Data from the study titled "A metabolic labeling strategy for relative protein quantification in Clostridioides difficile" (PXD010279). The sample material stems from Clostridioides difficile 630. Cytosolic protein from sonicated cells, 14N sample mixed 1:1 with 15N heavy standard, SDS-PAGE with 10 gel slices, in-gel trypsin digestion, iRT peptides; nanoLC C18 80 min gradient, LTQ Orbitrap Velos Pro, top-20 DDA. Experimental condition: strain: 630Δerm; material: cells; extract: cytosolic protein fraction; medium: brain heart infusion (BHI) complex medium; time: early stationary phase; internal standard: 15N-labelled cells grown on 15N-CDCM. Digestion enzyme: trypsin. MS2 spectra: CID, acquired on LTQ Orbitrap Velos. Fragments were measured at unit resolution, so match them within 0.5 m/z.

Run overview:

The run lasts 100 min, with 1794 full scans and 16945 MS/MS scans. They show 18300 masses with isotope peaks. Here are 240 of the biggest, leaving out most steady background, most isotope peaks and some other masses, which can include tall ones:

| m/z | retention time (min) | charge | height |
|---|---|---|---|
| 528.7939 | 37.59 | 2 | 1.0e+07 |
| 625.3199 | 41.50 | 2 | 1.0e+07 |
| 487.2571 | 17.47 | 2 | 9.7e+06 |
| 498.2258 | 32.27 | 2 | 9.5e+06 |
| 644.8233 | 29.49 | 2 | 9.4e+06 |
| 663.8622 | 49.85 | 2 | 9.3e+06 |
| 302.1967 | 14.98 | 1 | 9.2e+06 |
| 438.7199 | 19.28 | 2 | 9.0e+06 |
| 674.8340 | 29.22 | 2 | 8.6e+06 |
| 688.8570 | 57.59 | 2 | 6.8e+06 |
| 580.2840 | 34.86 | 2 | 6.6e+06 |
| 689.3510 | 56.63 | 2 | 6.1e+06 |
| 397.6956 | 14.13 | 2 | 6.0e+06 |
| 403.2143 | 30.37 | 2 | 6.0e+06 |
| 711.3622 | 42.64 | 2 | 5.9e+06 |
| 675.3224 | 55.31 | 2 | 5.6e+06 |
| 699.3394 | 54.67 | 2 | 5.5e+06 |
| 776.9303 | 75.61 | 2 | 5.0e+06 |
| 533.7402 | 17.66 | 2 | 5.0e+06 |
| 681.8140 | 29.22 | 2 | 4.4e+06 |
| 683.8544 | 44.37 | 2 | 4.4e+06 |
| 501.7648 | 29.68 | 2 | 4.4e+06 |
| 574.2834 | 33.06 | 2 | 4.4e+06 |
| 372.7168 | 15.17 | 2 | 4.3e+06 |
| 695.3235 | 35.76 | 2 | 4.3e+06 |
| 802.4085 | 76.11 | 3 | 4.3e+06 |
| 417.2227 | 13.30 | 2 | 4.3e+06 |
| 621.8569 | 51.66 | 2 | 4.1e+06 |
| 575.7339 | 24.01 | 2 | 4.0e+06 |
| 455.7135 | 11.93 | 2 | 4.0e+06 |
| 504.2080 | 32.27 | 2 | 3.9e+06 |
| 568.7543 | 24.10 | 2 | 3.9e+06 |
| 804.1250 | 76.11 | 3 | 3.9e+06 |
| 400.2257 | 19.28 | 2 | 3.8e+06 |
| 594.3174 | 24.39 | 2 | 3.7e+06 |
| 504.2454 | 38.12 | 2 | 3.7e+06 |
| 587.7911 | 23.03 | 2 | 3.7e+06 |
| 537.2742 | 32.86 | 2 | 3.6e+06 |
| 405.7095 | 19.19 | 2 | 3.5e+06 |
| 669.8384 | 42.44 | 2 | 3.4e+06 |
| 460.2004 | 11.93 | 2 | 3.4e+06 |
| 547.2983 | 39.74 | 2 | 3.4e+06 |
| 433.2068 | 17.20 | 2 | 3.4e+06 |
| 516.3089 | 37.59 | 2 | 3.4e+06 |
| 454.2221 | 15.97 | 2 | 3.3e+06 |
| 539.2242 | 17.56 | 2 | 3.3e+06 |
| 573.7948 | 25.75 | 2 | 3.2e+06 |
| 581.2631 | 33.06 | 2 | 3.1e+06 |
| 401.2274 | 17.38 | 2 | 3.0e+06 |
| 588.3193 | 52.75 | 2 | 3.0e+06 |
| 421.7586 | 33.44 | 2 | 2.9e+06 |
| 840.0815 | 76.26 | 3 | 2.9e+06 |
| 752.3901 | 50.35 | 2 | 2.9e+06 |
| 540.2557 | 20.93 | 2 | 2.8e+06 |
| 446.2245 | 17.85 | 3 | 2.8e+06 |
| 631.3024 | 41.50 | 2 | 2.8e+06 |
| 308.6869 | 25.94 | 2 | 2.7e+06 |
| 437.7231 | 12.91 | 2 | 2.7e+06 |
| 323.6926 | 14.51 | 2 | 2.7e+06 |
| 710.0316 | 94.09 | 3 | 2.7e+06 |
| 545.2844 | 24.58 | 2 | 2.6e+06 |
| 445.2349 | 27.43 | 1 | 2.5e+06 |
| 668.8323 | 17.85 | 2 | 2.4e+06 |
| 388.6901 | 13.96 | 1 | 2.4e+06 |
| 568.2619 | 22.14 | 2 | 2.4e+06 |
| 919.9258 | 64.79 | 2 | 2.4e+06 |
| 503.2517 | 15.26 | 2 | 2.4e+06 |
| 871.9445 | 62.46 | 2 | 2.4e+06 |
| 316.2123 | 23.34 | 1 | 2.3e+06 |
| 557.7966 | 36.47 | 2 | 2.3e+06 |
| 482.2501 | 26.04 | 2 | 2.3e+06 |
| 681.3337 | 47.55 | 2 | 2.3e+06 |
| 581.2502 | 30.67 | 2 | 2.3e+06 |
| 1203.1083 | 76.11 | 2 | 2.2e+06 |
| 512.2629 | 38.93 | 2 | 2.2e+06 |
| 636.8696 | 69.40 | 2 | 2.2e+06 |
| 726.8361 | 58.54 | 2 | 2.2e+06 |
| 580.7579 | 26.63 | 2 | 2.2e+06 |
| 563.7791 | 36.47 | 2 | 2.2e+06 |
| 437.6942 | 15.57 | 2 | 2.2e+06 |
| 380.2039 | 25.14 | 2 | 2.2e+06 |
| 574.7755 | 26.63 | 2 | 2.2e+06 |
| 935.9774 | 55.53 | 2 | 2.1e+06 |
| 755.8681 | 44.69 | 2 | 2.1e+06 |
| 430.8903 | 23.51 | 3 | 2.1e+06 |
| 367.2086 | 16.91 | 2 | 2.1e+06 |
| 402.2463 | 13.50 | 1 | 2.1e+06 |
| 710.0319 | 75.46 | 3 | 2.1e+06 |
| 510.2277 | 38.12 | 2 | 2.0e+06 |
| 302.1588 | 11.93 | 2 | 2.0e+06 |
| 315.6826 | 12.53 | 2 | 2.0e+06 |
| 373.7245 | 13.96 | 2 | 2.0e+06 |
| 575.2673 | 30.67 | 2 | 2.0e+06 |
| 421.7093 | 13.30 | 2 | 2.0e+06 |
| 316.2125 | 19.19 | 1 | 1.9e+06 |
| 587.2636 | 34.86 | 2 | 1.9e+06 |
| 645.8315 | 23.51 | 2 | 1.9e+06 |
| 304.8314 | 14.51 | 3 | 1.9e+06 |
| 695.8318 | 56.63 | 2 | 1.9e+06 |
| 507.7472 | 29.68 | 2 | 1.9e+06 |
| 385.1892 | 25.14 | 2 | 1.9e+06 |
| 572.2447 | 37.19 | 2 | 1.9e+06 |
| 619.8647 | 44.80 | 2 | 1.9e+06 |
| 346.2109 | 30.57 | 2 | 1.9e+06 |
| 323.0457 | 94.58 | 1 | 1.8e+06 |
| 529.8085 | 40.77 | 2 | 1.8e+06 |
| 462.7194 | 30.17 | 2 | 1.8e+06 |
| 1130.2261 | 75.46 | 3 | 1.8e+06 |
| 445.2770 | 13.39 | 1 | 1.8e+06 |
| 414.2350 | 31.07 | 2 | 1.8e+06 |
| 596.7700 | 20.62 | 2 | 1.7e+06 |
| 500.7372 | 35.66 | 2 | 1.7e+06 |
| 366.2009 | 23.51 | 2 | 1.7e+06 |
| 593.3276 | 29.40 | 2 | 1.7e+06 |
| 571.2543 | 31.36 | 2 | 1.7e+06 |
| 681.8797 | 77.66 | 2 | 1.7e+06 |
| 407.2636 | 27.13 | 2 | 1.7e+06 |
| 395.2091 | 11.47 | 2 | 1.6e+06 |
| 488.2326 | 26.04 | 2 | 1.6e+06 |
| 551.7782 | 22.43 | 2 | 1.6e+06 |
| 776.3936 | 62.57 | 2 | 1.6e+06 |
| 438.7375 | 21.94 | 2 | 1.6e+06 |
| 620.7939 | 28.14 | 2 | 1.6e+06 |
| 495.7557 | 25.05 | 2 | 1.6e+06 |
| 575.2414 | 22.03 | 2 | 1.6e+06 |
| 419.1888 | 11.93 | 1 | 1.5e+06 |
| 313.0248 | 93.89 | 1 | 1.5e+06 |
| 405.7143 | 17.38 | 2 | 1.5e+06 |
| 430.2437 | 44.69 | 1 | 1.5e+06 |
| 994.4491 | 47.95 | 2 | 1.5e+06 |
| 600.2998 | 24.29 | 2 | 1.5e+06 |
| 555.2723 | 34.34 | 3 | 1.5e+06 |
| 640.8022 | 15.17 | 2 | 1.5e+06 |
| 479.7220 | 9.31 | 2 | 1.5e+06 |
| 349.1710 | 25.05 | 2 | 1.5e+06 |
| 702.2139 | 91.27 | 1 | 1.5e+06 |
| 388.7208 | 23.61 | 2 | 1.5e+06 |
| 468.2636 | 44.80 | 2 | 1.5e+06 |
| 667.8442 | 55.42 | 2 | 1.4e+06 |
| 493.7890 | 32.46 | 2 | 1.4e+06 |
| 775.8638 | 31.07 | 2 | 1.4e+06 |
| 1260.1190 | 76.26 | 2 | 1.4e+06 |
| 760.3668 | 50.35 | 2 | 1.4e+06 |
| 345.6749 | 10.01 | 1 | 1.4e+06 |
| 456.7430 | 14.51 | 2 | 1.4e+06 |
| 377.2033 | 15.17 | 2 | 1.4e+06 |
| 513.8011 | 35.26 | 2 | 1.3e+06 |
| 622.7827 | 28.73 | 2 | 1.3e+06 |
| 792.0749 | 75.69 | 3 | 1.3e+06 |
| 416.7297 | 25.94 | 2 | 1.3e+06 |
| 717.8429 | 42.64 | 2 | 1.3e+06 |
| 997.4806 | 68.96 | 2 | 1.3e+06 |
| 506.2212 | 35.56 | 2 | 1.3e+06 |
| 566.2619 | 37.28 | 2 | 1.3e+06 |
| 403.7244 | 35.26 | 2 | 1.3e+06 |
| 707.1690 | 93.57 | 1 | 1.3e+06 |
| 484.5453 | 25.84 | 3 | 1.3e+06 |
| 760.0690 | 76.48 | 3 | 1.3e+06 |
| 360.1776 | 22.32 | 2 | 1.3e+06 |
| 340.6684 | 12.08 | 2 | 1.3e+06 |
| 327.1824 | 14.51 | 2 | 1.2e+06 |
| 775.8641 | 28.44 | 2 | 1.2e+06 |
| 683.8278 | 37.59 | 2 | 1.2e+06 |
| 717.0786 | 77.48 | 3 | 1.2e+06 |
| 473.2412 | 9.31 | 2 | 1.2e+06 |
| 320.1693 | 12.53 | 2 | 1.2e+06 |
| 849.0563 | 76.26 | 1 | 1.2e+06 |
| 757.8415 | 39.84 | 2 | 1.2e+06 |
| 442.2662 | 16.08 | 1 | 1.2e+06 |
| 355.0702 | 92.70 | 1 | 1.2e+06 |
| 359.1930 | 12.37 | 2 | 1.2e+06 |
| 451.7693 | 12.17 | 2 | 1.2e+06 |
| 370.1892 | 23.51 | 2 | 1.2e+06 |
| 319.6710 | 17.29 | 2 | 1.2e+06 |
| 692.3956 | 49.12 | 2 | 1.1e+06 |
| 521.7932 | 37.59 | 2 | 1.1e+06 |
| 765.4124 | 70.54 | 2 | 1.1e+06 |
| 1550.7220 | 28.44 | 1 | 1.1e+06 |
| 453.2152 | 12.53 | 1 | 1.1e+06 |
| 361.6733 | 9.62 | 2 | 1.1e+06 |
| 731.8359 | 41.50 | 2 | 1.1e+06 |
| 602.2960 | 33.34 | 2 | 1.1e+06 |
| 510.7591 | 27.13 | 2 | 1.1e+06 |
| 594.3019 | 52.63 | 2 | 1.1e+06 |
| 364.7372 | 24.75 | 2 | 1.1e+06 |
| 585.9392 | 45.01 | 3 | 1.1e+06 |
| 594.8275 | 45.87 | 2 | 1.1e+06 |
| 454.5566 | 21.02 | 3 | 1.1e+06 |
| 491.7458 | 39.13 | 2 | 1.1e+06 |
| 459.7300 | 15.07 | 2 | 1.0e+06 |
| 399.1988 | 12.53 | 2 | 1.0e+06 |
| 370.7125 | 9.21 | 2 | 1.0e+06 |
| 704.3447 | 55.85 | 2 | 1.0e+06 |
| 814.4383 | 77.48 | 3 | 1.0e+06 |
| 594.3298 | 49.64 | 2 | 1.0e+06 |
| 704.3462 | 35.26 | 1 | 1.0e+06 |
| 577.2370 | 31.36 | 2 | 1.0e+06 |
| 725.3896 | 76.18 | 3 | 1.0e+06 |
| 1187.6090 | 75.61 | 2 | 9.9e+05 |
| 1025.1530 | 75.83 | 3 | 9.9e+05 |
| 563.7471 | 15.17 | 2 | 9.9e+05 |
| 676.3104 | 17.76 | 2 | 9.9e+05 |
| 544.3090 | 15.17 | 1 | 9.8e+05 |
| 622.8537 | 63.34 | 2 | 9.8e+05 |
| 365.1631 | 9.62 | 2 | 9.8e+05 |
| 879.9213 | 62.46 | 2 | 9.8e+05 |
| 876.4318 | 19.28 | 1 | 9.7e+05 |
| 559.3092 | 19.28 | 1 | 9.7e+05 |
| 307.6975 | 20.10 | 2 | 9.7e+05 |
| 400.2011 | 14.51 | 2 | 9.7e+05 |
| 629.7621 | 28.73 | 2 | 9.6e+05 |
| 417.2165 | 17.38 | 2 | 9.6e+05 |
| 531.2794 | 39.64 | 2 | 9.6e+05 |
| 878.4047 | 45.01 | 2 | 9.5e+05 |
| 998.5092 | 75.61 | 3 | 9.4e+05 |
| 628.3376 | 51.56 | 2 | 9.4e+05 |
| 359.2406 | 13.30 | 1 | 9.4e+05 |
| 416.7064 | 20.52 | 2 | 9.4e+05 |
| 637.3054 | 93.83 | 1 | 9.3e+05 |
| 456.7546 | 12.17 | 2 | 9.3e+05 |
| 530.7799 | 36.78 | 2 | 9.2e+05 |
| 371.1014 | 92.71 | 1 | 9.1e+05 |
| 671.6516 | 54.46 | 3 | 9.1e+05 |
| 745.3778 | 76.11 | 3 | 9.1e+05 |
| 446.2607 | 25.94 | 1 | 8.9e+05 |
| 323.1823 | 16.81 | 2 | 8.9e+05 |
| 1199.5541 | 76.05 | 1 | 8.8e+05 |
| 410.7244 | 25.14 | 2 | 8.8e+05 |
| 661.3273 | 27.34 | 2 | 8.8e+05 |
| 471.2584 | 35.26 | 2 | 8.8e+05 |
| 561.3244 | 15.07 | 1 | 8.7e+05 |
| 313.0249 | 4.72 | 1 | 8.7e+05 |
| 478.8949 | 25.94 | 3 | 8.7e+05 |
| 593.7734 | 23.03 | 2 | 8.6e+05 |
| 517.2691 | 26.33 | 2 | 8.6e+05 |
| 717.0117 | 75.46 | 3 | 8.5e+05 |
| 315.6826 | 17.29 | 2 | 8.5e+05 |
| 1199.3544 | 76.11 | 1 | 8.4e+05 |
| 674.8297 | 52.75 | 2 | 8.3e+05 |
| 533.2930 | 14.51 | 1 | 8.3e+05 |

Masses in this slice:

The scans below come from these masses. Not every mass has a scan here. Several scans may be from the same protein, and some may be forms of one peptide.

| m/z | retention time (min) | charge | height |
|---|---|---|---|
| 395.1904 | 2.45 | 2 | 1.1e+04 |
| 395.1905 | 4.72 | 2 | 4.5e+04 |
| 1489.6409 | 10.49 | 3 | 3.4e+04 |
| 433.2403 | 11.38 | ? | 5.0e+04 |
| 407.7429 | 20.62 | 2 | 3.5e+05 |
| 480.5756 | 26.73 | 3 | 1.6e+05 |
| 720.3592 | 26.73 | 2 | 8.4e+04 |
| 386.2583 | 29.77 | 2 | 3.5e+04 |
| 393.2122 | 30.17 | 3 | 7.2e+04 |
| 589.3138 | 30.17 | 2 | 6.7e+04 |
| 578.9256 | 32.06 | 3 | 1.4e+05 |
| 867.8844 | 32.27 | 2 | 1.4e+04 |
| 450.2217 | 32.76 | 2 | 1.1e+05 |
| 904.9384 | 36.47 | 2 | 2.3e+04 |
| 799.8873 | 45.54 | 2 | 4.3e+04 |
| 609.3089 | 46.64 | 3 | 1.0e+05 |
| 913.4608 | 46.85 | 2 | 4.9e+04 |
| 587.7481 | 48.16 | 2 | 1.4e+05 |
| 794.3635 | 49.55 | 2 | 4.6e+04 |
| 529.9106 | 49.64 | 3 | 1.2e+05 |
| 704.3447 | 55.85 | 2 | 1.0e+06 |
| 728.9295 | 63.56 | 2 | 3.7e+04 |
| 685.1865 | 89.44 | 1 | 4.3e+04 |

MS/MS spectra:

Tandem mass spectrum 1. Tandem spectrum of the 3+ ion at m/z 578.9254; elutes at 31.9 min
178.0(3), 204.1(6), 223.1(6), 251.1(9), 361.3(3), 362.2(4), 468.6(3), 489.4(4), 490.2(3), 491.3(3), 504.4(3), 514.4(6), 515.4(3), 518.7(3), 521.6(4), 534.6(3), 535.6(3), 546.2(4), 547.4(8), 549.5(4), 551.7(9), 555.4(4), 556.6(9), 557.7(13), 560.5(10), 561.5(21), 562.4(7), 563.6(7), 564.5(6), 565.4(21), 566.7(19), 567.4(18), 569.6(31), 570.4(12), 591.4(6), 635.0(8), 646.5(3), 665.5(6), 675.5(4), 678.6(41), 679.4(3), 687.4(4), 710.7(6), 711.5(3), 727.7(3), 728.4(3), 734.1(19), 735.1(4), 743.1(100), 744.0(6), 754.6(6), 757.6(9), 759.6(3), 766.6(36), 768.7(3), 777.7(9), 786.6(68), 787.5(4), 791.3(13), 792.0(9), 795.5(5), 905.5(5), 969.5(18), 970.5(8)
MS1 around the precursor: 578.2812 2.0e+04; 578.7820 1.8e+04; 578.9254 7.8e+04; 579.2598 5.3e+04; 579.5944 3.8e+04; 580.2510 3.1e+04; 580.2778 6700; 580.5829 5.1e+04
Best hit: YSESM(ox)NANFIDKDGK
Conf.: confident
Source protein: Proline--tRNA ligase 1 (proS1, Q18CD2)
Assignments: y2 at 204.1, a2 at 223.1, b2 at 251.1, b3-H2O at 362.2, y9²⁺ at 504.4, y10²⁺ at 561.5, y11²⁺ at 635.0, y6 at 675.5, y12²⁺ at 678.6, b6 at 728.4, y13-H2O²⁺ at 734.1, y13²⁺ at 743.1, b13²⁺ at 766.6, y14²⁺ at 786.6

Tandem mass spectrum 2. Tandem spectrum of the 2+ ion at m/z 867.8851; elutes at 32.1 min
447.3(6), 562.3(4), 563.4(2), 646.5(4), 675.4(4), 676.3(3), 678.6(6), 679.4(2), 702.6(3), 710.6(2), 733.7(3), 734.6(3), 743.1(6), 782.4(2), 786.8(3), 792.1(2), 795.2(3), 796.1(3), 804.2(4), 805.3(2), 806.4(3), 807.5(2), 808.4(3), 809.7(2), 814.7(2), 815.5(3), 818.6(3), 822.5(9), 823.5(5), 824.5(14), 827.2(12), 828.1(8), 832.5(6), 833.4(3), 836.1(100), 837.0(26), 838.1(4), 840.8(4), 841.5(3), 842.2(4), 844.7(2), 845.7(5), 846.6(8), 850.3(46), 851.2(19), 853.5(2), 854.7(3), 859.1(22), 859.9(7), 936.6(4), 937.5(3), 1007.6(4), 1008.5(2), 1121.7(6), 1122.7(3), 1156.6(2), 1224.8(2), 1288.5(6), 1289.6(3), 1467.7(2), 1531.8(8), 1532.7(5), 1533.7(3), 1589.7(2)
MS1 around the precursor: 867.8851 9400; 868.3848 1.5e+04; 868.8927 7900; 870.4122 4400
Best hit: YSESM(ox)NANFIDKDGK
Conf.: confident
Source protein: Proline--tRNA ligase 1 (proS1, Q18CD2)
Assignments: y4 at 447.3, y5 at 562.3, y5 iso1 at 563.4, y6 at 675.4, y7 at 822.5, y7 iso1 at 823.5, p-H2O²⁺ at 859.1, y8 at 936.6, y8 iso1 at 937.5, y9 at 1007.6, y9 iso1 at 1008.5, y10 at 1121.7, y10 iso1 at 1122.7, b10-NH3 at 1156.6, b11 at 1288.5, b11 iso1 at 1289.6, y13-NH3 at 1467.7, b13 at 1531.8, b13 iso1 at 1532.7

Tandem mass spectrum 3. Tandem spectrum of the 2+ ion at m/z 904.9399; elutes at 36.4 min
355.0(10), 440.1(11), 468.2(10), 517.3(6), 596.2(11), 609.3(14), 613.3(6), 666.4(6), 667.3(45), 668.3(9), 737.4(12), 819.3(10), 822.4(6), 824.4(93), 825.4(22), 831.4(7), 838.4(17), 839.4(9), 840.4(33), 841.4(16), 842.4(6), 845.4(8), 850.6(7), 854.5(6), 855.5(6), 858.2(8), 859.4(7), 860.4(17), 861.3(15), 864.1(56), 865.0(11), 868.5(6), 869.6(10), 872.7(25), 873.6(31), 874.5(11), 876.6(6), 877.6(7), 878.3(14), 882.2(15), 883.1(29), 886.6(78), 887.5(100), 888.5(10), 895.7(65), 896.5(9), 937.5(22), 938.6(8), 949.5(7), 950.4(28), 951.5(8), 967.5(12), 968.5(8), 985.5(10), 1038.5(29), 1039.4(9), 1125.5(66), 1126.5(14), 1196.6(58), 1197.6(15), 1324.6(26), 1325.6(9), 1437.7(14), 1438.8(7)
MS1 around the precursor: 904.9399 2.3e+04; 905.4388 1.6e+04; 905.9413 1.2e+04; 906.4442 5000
Best hit: QGADLQASTISQM(ox)EVSK
Conf.: confident
Source protein: Aminotransferase (CD630_36640, Q181R8)
Assignments: b4-NH3 at 355.0, b5-NH3 at 468.2, b6-NH3 at 596.2, y5 at 609.3, b6 at 613.3, b7-H2O at 666.4, b7-NH3 at 667.3, b7-NH3 iso1 at 668.3, y6 at 737.4, y7 at 824.4, y7 iso1 at 825.4, b9-H2O at 854.5, p-H2O²⁺ at 895.7, y8 at 937.5, y8 iso1 at 938.6, b10-H2O at 967.5, b10 at 985.5, y9 at 1038.5, y9 iso1 at 1039.4, y10 at 1125.5, y10 iso1 at 1126.5, y11 at 1196.6, y11 iso1 at 1197.6, y12 at 1324.6, y12 iso1 at 1325.6, y13 at 1437.7, y13 iso1 at 1438.8

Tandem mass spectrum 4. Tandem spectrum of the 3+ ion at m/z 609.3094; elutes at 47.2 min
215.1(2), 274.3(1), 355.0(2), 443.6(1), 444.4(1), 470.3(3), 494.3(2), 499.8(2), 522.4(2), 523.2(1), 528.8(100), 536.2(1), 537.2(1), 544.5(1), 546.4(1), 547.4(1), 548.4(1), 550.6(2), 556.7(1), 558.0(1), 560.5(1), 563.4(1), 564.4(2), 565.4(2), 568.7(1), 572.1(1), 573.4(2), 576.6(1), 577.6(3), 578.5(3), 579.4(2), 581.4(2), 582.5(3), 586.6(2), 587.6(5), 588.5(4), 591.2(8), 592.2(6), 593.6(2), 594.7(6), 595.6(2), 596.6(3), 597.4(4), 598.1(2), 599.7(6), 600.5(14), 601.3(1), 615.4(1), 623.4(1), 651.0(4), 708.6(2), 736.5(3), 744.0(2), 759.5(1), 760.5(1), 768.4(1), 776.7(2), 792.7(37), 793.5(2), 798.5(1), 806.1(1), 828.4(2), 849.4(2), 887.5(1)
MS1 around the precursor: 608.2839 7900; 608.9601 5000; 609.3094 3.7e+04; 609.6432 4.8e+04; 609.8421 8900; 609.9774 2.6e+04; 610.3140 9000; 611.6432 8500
Best hit: EIPADAEITSHQLM(ox)VR
Conf.: confident
Source protein: Proline--tRNA ligase 1 (proS1, Q18CD2)
Assignments: y14³⁺ at 528.8, b6 at 597.4, y11²⁺ at 651.0, y12²⁺ at 708.6, y13²⁺ at 744.0, y14²⁺ at 792.7

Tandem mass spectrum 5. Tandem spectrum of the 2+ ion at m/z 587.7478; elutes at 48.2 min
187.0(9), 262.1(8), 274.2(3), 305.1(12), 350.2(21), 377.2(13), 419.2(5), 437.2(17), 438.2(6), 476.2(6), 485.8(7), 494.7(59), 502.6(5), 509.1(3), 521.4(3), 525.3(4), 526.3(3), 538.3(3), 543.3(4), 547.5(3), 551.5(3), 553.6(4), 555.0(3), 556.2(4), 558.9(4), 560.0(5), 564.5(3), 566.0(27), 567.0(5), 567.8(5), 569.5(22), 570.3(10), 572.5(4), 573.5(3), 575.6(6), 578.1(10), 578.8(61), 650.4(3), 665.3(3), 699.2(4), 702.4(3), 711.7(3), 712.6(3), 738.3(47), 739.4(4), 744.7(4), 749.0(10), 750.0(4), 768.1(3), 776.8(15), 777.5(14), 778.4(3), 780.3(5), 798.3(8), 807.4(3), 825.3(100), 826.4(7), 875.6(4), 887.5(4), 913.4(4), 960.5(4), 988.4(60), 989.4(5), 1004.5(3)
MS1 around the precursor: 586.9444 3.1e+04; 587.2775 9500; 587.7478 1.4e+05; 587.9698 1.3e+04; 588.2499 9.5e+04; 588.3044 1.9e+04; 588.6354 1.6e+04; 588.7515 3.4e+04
Best hit: DAYSFDVDDK
Conf.: confident
Source protein: Proline--tRNA ligase 1 (proS1, Q18CD2)
Assignments: b2 at 187.0, y2 at 262.1, b3 at 350.2, y3 at 377.2, b4-H2O at 419.2, b4 at 437.2, b4 iso1 at 438.2, y4 at 476.2, y8²⁺ at 494.7, a5 at 556.2, p-H2O²⁺ at 578.8, b6 at 699.2, y6 at 738.3, y6 iso1 at 739.4, b7-H2O at 780.3, b7 at 798.3, y7-H2O at 807.4, y7 at 825.3, y7 iso1 at 826.4, b8 at 913.4, y8 at 988.4, y8 iso1 at 989.4

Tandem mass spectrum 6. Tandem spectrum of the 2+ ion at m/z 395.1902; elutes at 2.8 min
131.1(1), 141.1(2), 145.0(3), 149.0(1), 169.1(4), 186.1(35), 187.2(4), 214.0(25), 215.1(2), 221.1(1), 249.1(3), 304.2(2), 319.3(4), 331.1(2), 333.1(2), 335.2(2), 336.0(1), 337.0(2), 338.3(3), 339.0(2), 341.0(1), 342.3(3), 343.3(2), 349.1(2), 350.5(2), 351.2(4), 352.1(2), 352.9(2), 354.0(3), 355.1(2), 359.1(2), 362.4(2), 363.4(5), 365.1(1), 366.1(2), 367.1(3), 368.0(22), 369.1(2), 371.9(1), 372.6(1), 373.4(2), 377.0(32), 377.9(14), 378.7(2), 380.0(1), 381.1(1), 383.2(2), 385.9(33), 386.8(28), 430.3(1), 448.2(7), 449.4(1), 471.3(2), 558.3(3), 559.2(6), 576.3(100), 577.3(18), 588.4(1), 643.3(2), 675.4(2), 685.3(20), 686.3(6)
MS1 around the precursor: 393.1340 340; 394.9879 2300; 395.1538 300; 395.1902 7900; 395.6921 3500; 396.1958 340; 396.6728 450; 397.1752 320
Best hit: NVQEGDK
Conf.: confident
Source protein: Proline--tRNA ligase 1 (proS1, Q18CD2)
Assignments: a2 at 186.1, b2 at 214.0, y3 at 319.3, b3 at 342.3, p-H2O²⁺ at 385.9, y4 at 448.2, y4 iso1 at 449.4, y5-H2O at 558.3, y5-NH3 at 559.2, y5 at 576.3, y5 iso1 at 577.3, b6 at 643.3, y6 at 675.4

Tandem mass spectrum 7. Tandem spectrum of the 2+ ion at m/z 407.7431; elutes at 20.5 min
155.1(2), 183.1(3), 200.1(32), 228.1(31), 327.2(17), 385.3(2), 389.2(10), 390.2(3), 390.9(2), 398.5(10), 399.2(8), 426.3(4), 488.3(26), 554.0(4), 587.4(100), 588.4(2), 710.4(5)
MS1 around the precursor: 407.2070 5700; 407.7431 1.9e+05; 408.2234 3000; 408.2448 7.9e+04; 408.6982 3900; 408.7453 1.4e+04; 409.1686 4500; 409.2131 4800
Best hit: NIVVGANK
Conf.: confident
Source protein: Proline--tRNA ligase 1 (proS1, Q18CD2)
Assignments: a2 at 200.1, b2 at 228.1, b3 at 327.2, y4 at 389.2, y4 iso1 at 390.2, p-H2O²⁺ at 398.5, b4 at 426.3, y5 at 488.3, y6 at 587.4, y6 iso1 at 588.4

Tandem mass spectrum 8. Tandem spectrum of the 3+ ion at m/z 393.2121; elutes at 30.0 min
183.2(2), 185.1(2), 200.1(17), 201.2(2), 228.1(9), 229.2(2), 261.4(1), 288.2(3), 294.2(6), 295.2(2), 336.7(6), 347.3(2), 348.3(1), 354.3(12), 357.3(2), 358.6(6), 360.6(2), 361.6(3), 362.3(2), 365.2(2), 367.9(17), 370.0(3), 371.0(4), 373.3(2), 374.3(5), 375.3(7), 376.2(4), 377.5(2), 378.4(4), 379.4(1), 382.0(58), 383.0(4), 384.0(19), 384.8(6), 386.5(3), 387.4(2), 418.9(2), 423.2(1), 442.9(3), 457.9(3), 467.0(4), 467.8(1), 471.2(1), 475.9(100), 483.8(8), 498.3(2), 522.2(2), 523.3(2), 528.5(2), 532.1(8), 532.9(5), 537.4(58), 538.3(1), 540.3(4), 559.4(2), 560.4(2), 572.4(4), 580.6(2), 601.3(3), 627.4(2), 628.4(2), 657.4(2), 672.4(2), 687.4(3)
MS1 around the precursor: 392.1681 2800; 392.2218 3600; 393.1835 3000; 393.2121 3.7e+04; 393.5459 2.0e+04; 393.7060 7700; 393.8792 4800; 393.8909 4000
Best hit: NINEGKVEFK
Conf.: confident
Source protein: Proline--tRNA ligase 1 (proS1, Q18CD2)
Assignments: a2 at 200.1, b2 at 228.1, y2 at 294.2, y6²⁺ at 354.3, b7²⁺ at 378.4, b8²⁺ at 442.9, y8²⁺ at 475.9, y4 at 522.2

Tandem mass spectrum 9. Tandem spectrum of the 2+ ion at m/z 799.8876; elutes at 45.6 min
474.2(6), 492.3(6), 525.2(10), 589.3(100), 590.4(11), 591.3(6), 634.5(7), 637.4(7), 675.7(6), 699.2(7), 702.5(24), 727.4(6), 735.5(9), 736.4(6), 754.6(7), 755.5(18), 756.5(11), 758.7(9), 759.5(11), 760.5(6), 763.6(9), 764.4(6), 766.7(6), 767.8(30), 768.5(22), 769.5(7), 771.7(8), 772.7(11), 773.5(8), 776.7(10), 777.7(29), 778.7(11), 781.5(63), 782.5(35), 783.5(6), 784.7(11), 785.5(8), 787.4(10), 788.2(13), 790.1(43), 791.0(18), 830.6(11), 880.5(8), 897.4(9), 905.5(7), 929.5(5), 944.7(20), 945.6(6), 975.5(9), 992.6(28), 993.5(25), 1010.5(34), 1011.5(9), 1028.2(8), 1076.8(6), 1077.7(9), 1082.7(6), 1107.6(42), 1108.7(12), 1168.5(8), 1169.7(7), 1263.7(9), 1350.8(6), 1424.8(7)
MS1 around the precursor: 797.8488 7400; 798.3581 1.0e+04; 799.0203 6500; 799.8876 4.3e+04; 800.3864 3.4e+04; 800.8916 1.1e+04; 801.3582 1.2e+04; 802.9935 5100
Best hit: M(ox)TSGVYNQLPM(ox)GLR
Conf.: confident
Source protein: Proline--tRNA ligase 1 (proS1, Q18CD2)
Assignments: b5-H2O at 474.2, y5 at 589.3, y5 iso1 at 590.4, b6-H2O at 637.4, y6 at 702.5, y7 at 830.6, b8-NH3 at 880.5, b8 at 897.4, y8 at 944.7, y8 iso1 at 945.6, b9-H2O at 992.6, b9 at 1010.5, b9 iso1 at 1011.5, y9 at 1107.6, y9 iso1 at 1108.7, y11 at 1263.7, y12 at 1350.8, b13 at 1424.8

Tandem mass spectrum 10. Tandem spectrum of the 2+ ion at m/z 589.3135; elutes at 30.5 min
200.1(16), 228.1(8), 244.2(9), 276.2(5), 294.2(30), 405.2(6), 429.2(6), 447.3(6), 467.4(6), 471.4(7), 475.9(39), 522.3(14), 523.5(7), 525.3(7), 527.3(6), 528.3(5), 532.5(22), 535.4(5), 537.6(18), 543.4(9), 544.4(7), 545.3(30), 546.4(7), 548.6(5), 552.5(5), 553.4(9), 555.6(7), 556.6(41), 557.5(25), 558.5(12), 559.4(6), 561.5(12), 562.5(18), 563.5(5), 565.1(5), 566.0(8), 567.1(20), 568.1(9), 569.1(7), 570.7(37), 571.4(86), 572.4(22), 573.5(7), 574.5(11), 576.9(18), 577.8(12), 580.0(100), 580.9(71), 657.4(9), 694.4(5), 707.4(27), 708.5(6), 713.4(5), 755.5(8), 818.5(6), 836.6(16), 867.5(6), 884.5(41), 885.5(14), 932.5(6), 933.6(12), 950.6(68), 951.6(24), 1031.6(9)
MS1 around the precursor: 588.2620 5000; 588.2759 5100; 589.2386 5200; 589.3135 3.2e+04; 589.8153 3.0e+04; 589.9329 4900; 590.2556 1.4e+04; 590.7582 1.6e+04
The same neutral mass as scan 8, in a different charge state. Shared peaks include scan 8's b2, y2, y4 and y8²⁺.
Best hit: NINEGKVEFK
Conf.: confident
Source protein: Proline--tRNA ligase 1 (proS1, Q18CD2)
Assignments: a2 at 200.1, b2 at 228.1, y2-H2O at 276.2, y2 at 294.2, y3-H2O at 405.2, b4 at 471.4, y8²⁺ at 475.9, y4 at 522.3, b5 at 528.3, y9²⁺ at 532.5, p-H2O²⁺ at 580.0, y6 at 707.4, y6 iso1 at 708.5, b7 at 755.5, y7-H2O at 818.5, y7 at 836.6, b8-NH3 at 867.5, b8 at 884.5, b8 iso1 at 885.5, y8-H2O at 932.5, y8-NH3 at 933.6, y8 at 950.6, y8 iso1 at 951.6, b9 at 1031.6

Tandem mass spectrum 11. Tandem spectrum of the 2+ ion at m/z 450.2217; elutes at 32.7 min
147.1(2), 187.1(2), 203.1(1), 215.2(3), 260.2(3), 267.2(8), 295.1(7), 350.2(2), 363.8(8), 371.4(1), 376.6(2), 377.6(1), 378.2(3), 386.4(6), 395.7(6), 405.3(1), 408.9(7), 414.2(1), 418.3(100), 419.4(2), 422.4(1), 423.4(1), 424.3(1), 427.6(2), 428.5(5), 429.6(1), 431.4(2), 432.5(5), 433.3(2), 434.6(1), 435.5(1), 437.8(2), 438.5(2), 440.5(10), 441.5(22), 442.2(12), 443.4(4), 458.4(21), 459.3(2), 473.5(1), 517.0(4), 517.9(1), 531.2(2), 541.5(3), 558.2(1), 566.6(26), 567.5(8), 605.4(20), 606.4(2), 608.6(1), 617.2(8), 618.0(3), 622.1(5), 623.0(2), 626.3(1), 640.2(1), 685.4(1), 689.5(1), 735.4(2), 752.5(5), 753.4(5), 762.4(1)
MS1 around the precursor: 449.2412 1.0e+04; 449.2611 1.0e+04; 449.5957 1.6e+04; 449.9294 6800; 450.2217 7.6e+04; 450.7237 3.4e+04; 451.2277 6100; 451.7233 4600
Best hit: M(ox)FM(ox)PTLK
Conf.: confident
Source protein: Proline--tRNA ligase 1 (proS1, Q18CD2)
Assignments: y2 at 260.2, a2 at 267.2, b2 at 295.1, p-H2O²⁺ at 441.5, b3 at 442.2, b3 iso1 at 443.4, y4 at 458.4, y4 iso1 at 459.3, y5 at 605.4, y5 iso1 at 606.4, y6 at 752.5, b6 at 753.4

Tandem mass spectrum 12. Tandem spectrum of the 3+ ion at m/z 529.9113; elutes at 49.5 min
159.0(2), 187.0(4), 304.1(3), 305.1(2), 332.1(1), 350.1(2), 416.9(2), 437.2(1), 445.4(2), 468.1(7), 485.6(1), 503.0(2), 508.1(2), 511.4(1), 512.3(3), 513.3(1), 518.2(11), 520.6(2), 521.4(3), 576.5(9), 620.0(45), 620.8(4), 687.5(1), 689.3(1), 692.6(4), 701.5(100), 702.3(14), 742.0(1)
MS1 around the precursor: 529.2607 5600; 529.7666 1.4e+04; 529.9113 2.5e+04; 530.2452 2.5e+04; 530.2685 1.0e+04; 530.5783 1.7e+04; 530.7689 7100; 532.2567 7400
Relative to scan 5, the neutral mass is about 413.23 Da heavier. Recurring here: that scan's b2 and b3. Shifted by that mass, divided by the ion's charge: that scan's y8²⁺ to 701.5 (y12²⁺ here).
Best hit: DAYSFDVDDKGLDK
Conf.: probable
Source protein: Proline--tRNA ligase 1 (proS1, Q18CD2)
Assignments: a2 at 159.0, b2 at 187.0, b3 at 350.1, y12³⁺ at 468.1, y9²⁺ at 503.0, y10²⁺ at 576.5, y11²⁺ at 620.0, y12²⁺ at 701.5

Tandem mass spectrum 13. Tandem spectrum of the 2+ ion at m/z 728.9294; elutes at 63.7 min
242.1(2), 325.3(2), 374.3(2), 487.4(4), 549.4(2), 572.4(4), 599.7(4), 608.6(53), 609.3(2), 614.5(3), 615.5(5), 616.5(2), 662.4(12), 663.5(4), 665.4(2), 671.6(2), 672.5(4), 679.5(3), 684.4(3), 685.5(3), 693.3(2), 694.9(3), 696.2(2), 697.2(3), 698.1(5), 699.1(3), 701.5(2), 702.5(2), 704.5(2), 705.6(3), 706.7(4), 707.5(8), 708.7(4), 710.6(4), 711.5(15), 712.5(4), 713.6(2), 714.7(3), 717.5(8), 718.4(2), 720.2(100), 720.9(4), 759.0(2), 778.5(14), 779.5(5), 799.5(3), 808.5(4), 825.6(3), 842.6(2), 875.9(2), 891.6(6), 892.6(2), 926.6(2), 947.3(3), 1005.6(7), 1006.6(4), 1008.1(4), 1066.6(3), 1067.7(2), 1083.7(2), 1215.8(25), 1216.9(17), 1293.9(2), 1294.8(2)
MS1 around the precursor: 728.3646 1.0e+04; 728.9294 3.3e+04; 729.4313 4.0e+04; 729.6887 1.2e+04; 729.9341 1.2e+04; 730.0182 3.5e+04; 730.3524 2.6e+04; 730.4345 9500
Best hit: QLPLNLYQIQVK
Conf.: confident
Source protein: Proline--tRNA ligase 1 (proS1, Q18CD2)
Assignments: b2 at 242.1, y3 at 374.3, y4 at 487.4, b5-NH3 at 549.4, y10²⁺ at 608.6, y5 at 615.5, y5 iso1 at 616.5, b6-NH3 at 662.4, b6-NH3 iso1 at 663.5, b6 at 679.5, p-H2O²⁺ at 720.2, y6 at 778.5, y6 iso1 at 779.5, b7-NH3 at 825.6, b7 at 842.6, y7 at 891.6, y7 iso1 at 892.6, y8 at 1005.6, y8 iso1 at 1006.6, b9-NH3 at 1066.6, b9-NH3 iso1 at 1067.7, b9 at 1083.7, y10 at 1215.8, y10 iso1 at 1216.9, b11-NH3 at 1293.9, b11-NH3 iso1 at 1294.8

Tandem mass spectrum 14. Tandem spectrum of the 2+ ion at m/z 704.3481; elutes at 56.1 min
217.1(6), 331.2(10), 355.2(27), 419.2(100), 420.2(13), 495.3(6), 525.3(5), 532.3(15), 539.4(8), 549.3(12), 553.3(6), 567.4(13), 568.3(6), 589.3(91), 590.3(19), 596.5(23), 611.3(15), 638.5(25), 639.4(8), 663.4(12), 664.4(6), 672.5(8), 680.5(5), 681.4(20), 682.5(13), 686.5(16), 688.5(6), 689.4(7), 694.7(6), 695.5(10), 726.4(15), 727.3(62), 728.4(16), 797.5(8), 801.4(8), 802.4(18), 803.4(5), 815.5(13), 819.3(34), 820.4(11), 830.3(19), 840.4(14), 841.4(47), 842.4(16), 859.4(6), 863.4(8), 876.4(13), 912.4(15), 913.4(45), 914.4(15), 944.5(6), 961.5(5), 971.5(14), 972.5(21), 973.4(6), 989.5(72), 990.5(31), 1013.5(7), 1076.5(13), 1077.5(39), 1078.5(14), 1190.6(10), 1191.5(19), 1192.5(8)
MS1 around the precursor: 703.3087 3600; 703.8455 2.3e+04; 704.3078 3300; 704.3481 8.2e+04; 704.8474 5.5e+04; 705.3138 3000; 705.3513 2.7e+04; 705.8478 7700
Best hit: FNDSELIGIPM(ox)R
Conf.: probable
Source protein: Proline--tRNA ligase 1 (proS1, Q18CD2)
Assignments: y3 at 419.2, y3 iso1 at 420.2, y4 at 532.3, y5 at 589.3, y5 iso1 at 590.3, b6-NH3 at 689.4, p-H2O²⁺ at 695.5, y7-H2O at 797.5, b7-H2O at 801.4, b7-NH3 at 802.4, b7-NH3 iso1 at 803.4, y7 at 815.5, b7 at 819.3, b7 iso1 at 820.4, b8-NH3 at 859.4, b8 at 876.4, y8 at 944.5, a9 at 961.5, b9-H2O at 971.5, b9-NH3 at 972.5, b9-NH3 iso1 at 973.4, b9 at 989.5, b9 iso1 at 990.5, y9-H2O at 1013.5

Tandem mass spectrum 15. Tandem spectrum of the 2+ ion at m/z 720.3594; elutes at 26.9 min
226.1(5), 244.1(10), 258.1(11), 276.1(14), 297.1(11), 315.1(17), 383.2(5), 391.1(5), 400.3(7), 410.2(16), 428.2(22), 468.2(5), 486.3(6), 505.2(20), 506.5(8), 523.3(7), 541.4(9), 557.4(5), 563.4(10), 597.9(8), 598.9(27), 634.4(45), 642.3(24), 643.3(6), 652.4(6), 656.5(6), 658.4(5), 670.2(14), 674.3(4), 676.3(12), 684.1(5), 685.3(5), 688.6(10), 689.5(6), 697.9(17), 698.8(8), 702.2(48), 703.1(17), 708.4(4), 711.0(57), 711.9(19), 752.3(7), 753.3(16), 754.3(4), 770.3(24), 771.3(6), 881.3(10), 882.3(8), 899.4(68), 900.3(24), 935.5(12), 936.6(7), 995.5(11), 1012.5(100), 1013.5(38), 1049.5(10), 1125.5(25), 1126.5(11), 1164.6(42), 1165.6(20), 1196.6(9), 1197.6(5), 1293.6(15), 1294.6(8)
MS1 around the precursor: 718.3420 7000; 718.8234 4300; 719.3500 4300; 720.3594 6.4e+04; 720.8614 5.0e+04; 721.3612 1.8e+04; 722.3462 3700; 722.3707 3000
Best hit: TAAAIIEQHNDEK
Conf.: confident
Source protein: Proline--tRNA ligase 1 (proS1, Q18CD2)
Assignments: b3-H2O at 226.1, b3 at 244.1, y2-H2O at 258.1, y2 at 276.1, b4-H2O at 297.1, b4 at 315.1, y3 at 391.1, a5 at 400.3, b5-H2O at 410.2, b5 at 428.2, b9²⁺ at 468.2, y4 at 505.2, b6-H2O at 523.3, b6 at 541.4, y9²⁺ at 563.4, y10²⁺ at 598.9, y11²⁺ at 634.4, y5 at 642.3, y5 iso1 at 643.3, b7-H2O at 652.4, y12²⁺ or b7 at 670.2, p-H2O²⁺ at 711.0, y6-H2O at 752.3, y6-NH3 at 753.3, y6-NH3 iso1 at 754.3, y6 at 770.3, y6 iso1 at 771.3, y7-H2O at 881.3, y7 at 899.4, y7 iso1 at 900.3, b9 at 935.5, b9 iso1 at 936.6, y8-NH3 at 995.5, y8 at 1012.5, y8 iso1 at 1013.5, b10 at 1049.5, y9 at 1125.5, y9 iso1 at 1126.5, b11 at 1164.6, b11 iso1 at 1165.6, y10 at 1196.6, y10 iso1 at 1197.6, b12 at 1293.6, b12 iso1 at 1294.6

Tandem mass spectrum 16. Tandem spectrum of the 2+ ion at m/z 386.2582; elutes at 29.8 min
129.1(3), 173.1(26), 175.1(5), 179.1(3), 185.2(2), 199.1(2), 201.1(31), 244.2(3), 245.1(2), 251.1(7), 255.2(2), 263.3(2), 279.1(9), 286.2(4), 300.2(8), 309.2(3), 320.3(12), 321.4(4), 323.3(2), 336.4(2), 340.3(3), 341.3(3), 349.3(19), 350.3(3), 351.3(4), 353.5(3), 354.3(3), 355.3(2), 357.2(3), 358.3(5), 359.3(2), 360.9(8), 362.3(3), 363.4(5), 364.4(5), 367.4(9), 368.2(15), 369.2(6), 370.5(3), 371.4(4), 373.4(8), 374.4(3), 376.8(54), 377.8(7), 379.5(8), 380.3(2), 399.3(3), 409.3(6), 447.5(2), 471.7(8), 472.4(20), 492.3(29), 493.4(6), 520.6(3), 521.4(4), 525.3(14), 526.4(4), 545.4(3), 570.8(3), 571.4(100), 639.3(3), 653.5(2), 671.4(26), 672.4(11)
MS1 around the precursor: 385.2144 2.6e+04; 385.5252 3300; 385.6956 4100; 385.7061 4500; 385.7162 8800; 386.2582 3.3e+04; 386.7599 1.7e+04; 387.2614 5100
Best hit: TVVVVVR
Conf.: possible
Source protein: Proline--tRNA ligase 1 (proS1, Q18CD2), if the peptide is right
Assignments: a2 at 173.1, y1 at 175.1, b2 at 201.1, b3 at 300.2, y3 at 373.4, p-H2O²⁺ at 376.8, b4 at 399.3, y4 at 472.4, y5 at 571.4, y6-NH3 at 653.5

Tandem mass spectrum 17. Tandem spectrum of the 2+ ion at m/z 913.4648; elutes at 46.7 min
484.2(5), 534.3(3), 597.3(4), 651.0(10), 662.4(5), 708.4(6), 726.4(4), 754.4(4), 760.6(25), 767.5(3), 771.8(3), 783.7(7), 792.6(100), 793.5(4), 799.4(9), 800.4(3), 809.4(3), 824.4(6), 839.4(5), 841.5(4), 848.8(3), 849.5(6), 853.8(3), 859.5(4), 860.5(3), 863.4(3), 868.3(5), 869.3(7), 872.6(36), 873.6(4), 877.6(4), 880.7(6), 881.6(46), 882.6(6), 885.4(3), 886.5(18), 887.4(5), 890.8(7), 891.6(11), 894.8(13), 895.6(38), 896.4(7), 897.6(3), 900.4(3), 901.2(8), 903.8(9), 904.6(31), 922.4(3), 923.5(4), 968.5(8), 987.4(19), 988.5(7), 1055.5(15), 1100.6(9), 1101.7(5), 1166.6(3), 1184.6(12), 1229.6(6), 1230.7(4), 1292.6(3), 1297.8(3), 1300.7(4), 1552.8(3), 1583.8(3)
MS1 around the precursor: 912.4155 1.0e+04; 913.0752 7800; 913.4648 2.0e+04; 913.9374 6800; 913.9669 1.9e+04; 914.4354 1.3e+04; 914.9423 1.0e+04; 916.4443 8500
Same neutral mass as scan 4, at another charge and at about the same time. The peaks in common include scan 4's b6, y11²⁺ and y14²⁺.
Best hit: EIPADAEITSHQLM(ox)VR
Conf.: probable
Source protein: Proline--tRNA ligase 1 (proS1, Q18CD2)
Assignments: y4 at 534.3, b6 at 597.3, y11²⁺ at 651.0, y5 at 662.4, b7 at 726.4, y14²⁺ at 792.6, y6 at 799.4, y6 iso1 at 800.4, b8 at 839.4, y7-NH3 at 869.3, y7 at 886.5, y7 iso1 at 887.4, p-H2O²⁺ at 904.6, b9-H2O at 922.4, y8 at 987.4, y8 iso1 at 988.5, y9 at 1100.6, y9 iso1 at 1101.7, y10 at 1229.6, y10 iso1 at 1230.7, b12 at 1292.6, y11 at 1300.7, b14 at 1552.8, y14 at 1583.8

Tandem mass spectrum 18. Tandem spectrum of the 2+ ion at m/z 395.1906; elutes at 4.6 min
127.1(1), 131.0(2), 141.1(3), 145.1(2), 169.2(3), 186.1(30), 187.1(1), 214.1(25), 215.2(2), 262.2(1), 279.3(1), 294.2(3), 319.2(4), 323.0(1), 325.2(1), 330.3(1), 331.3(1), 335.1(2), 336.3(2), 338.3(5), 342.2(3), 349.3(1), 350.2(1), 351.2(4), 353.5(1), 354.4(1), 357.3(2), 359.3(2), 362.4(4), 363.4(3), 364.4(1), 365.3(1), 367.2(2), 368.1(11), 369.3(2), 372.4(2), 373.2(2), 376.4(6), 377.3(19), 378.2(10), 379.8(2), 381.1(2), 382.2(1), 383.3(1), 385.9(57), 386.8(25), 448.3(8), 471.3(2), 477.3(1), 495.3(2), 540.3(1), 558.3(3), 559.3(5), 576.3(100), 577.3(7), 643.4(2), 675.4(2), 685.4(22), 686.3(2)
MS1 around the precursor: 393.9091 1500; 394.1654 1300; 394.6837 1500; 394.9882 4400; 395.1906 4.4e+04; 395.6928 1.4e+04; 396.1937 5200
Same precursor as scan 6, but 2 min later. Recurring here: scan 6's b2, b3, y3, y4 and y5.
Best hit: NVQEGDK
Conf.: confident
Source protein: Proline--tRNA ligase 1 (proS1, Q18CD2)
Assignments: a2 at 186.1, b2 at 214.1, y3 at 319.2, y6²⁺ at 338.3, b3 at 342.2, p-H2O²⁺ at 385.9, y4 at 448.3, y5-H2O at 558.3, y5-NH3 at 559.3, y5 at 576.3, y5 iso1 at 577.3

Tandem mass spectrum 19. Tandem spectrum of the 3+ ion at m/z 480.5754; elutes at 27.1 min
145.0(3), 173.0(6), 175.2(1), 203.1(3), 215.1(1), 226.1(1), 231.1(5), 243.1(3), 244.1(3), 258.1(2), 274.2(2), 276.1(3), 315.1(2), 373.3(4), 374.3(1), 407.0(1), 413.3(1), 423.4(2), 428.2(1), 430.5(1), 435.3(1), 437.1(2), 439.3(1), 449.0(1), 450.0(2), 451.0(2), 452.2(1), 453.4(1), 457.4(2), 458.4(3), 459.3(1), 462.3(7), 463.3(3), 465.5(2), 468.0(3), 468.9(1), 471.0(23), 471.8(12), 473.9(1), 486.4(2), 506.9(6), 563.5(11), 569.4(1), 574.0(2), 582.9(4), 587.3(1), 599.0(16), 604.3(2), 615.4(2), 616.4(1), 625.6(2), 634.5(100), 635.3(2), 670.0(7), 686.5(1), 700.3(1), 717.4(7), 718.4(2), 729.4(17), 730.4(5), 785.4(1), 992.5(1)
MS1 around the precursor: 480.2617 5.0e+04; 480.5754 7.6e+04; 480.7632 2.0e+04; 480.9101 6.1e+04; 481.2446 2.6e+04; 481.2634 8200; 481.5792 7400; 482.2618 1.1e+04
Same neutral mass as scan 15, in a different charge state and at about the same time. Shared peaks include that scan's b3, y2, y9²⁺, y10²⁺ and y11²⁺.
Best hit: TAAAIIEQHNDEK
Conf.: confident
Source protein: Proline--tRNA ligase 1 (proS1, Q18CD2)
Assignments: a2 at 145.0, b2 at 173.0, b3 at 244.1, y2 at 276.1, y3-H2O at 373.3, y3-H2O iso1 at 374.3, y7²⁺ at 450.0, y8²⁺ at 506.9, y9²⁺ at 563.5, b11²⁺ at 582.9, y10²⁺ at 599.0, y11²⁺ at 634.5, y12²⁺ at 670.0

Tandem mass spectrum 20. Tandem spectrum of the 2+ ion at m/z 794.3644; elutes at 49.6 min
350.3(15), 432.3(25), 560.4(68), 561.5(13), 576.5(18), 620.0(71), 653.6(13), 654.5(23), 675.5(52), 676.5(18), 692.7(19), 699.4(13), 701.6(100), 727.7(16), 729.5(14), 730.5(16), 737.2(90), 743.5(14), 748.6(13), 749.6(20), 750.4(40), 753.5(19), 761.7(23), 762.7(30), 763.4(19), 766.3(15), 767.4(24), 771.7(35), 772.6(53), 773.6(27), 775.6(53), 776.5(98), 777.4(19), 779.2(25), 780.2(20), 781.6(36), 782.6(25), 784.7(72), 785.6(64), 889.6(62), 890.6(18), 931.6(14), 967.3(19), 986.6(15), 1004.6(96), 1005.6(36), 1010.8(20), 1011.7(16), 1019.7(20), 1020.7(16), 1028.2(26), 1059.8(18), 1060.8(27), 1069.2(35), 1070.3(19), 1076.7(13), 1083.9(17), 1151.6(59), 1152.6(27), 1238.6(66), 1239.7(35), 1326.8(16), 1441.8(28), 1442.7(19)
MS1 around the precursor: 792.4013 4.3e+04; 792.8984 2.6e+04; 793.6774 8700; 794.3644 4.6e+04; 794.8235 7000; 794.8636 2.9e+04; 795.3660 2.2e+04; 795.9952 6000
The same neutral mass as scan 12, at another charge and at about the same time. Recurring here: that scan's b3, y10²⁺, y11²⁺ and y12²⁺.
Best hit: DAYSFDVDDKGLDK
Conf.: confident
Source protein: Proline--tRNA ligase 1 (proS1, Q18CD2)
Assignments: b3 at 350.3, y4 at 432.3, y5 at 560.4, y5 iso1 at 561.5, y10²⁺ at 576.5, y11²⁺ at 620.0, y6 at 675.5, y6 iso1 at 676.5, b6 at 699.4, y12²⁺ at 701.6, y13²⁺ at 737.2, y8 at 889.6, y8 iso1 at 890.6, y9 at 1004.6, y9 iso1 at 1005.6, y10 at 1151.6, y10 iso1 at 1152.6, y11 at 1238.6, y11 iso1 at 1239.7, b12 at 1326.8, b13 at 1441.8, b13 iso1 at 1442.7

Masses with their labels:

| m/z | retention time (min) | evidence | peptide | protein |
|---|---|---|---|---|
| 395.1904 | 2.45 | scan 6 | NVQEGDK | proS1 |
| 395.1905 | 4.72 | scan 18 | NVQEGDK | proS1 |
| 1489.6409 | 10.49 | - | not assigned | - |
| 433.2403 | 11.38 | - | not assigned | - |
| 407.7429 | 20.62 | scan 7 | NIVVGANK | proS1 |
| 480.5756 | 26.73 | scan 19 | TAAAIIEQHNDEK | proS1 |
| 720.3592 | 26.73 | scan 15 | TAAAIIEQHNDEK | proS1 |
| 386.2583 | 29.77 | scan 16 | TVVVVVR (only a guess) | proS1, if the peptide is right |
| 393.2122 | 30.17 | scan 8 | NINEGKVEFK | proS1 |
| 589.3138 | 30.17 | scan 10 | NINEGKVEFK | proS1 |
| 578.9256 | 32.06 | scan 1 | YSESM(ox)NANFIDKDGK | proS1 |
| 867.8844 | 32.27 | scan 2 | YSESM(ox)NANFIDKDGK | proS1 |
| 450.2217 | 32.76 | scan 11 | M(ox)FM(ox)PTLK | proS1 |
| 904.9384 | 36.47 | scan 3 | QGADLQASTISQM(ox)EVSK | Aminotransferase (Q181R8) |
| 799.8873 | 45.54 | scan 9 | M(ox)TSGVYNQLPM(ox)GLR | proS1 |
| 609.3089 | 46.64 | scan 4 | EIPADAEITSHQLM(ox)VR | proS1 |
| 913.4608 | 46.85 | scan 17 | EIPADAEITSHQLM(ox)VR | proS1 |
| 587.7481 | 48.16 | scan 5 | DAYSFDVDDK | proS1 |
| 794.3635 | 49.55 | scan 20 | DAYSFDVDDKGLDK | proS1 |
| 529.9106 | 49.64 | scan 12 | DAYSFDVDDKGLDK | proS1 |
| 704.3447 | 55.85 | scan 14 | FNDSELIGIPM(ox)R | proS1 |
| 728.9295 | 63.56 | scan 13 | QLPLNLYQIQVK | proS1 |
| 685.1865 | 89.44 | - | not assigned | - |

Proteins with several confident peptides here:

- Scans 1, 2, 4, 5, 6, 7, 8, 9, 10, 11, 12, 13, 14, 15, 17, 18, 19 and 20: 12 peptides of Proline--tRNA ligase 1 (proS1, Q18CD2). These scans cover residues 6-28, 35-48, 127-138, 159-172, 354-361, 384-390, 416-430, 446-458, 514-525 and 531-540 of its 571 residues. Scan 16 may belong here too.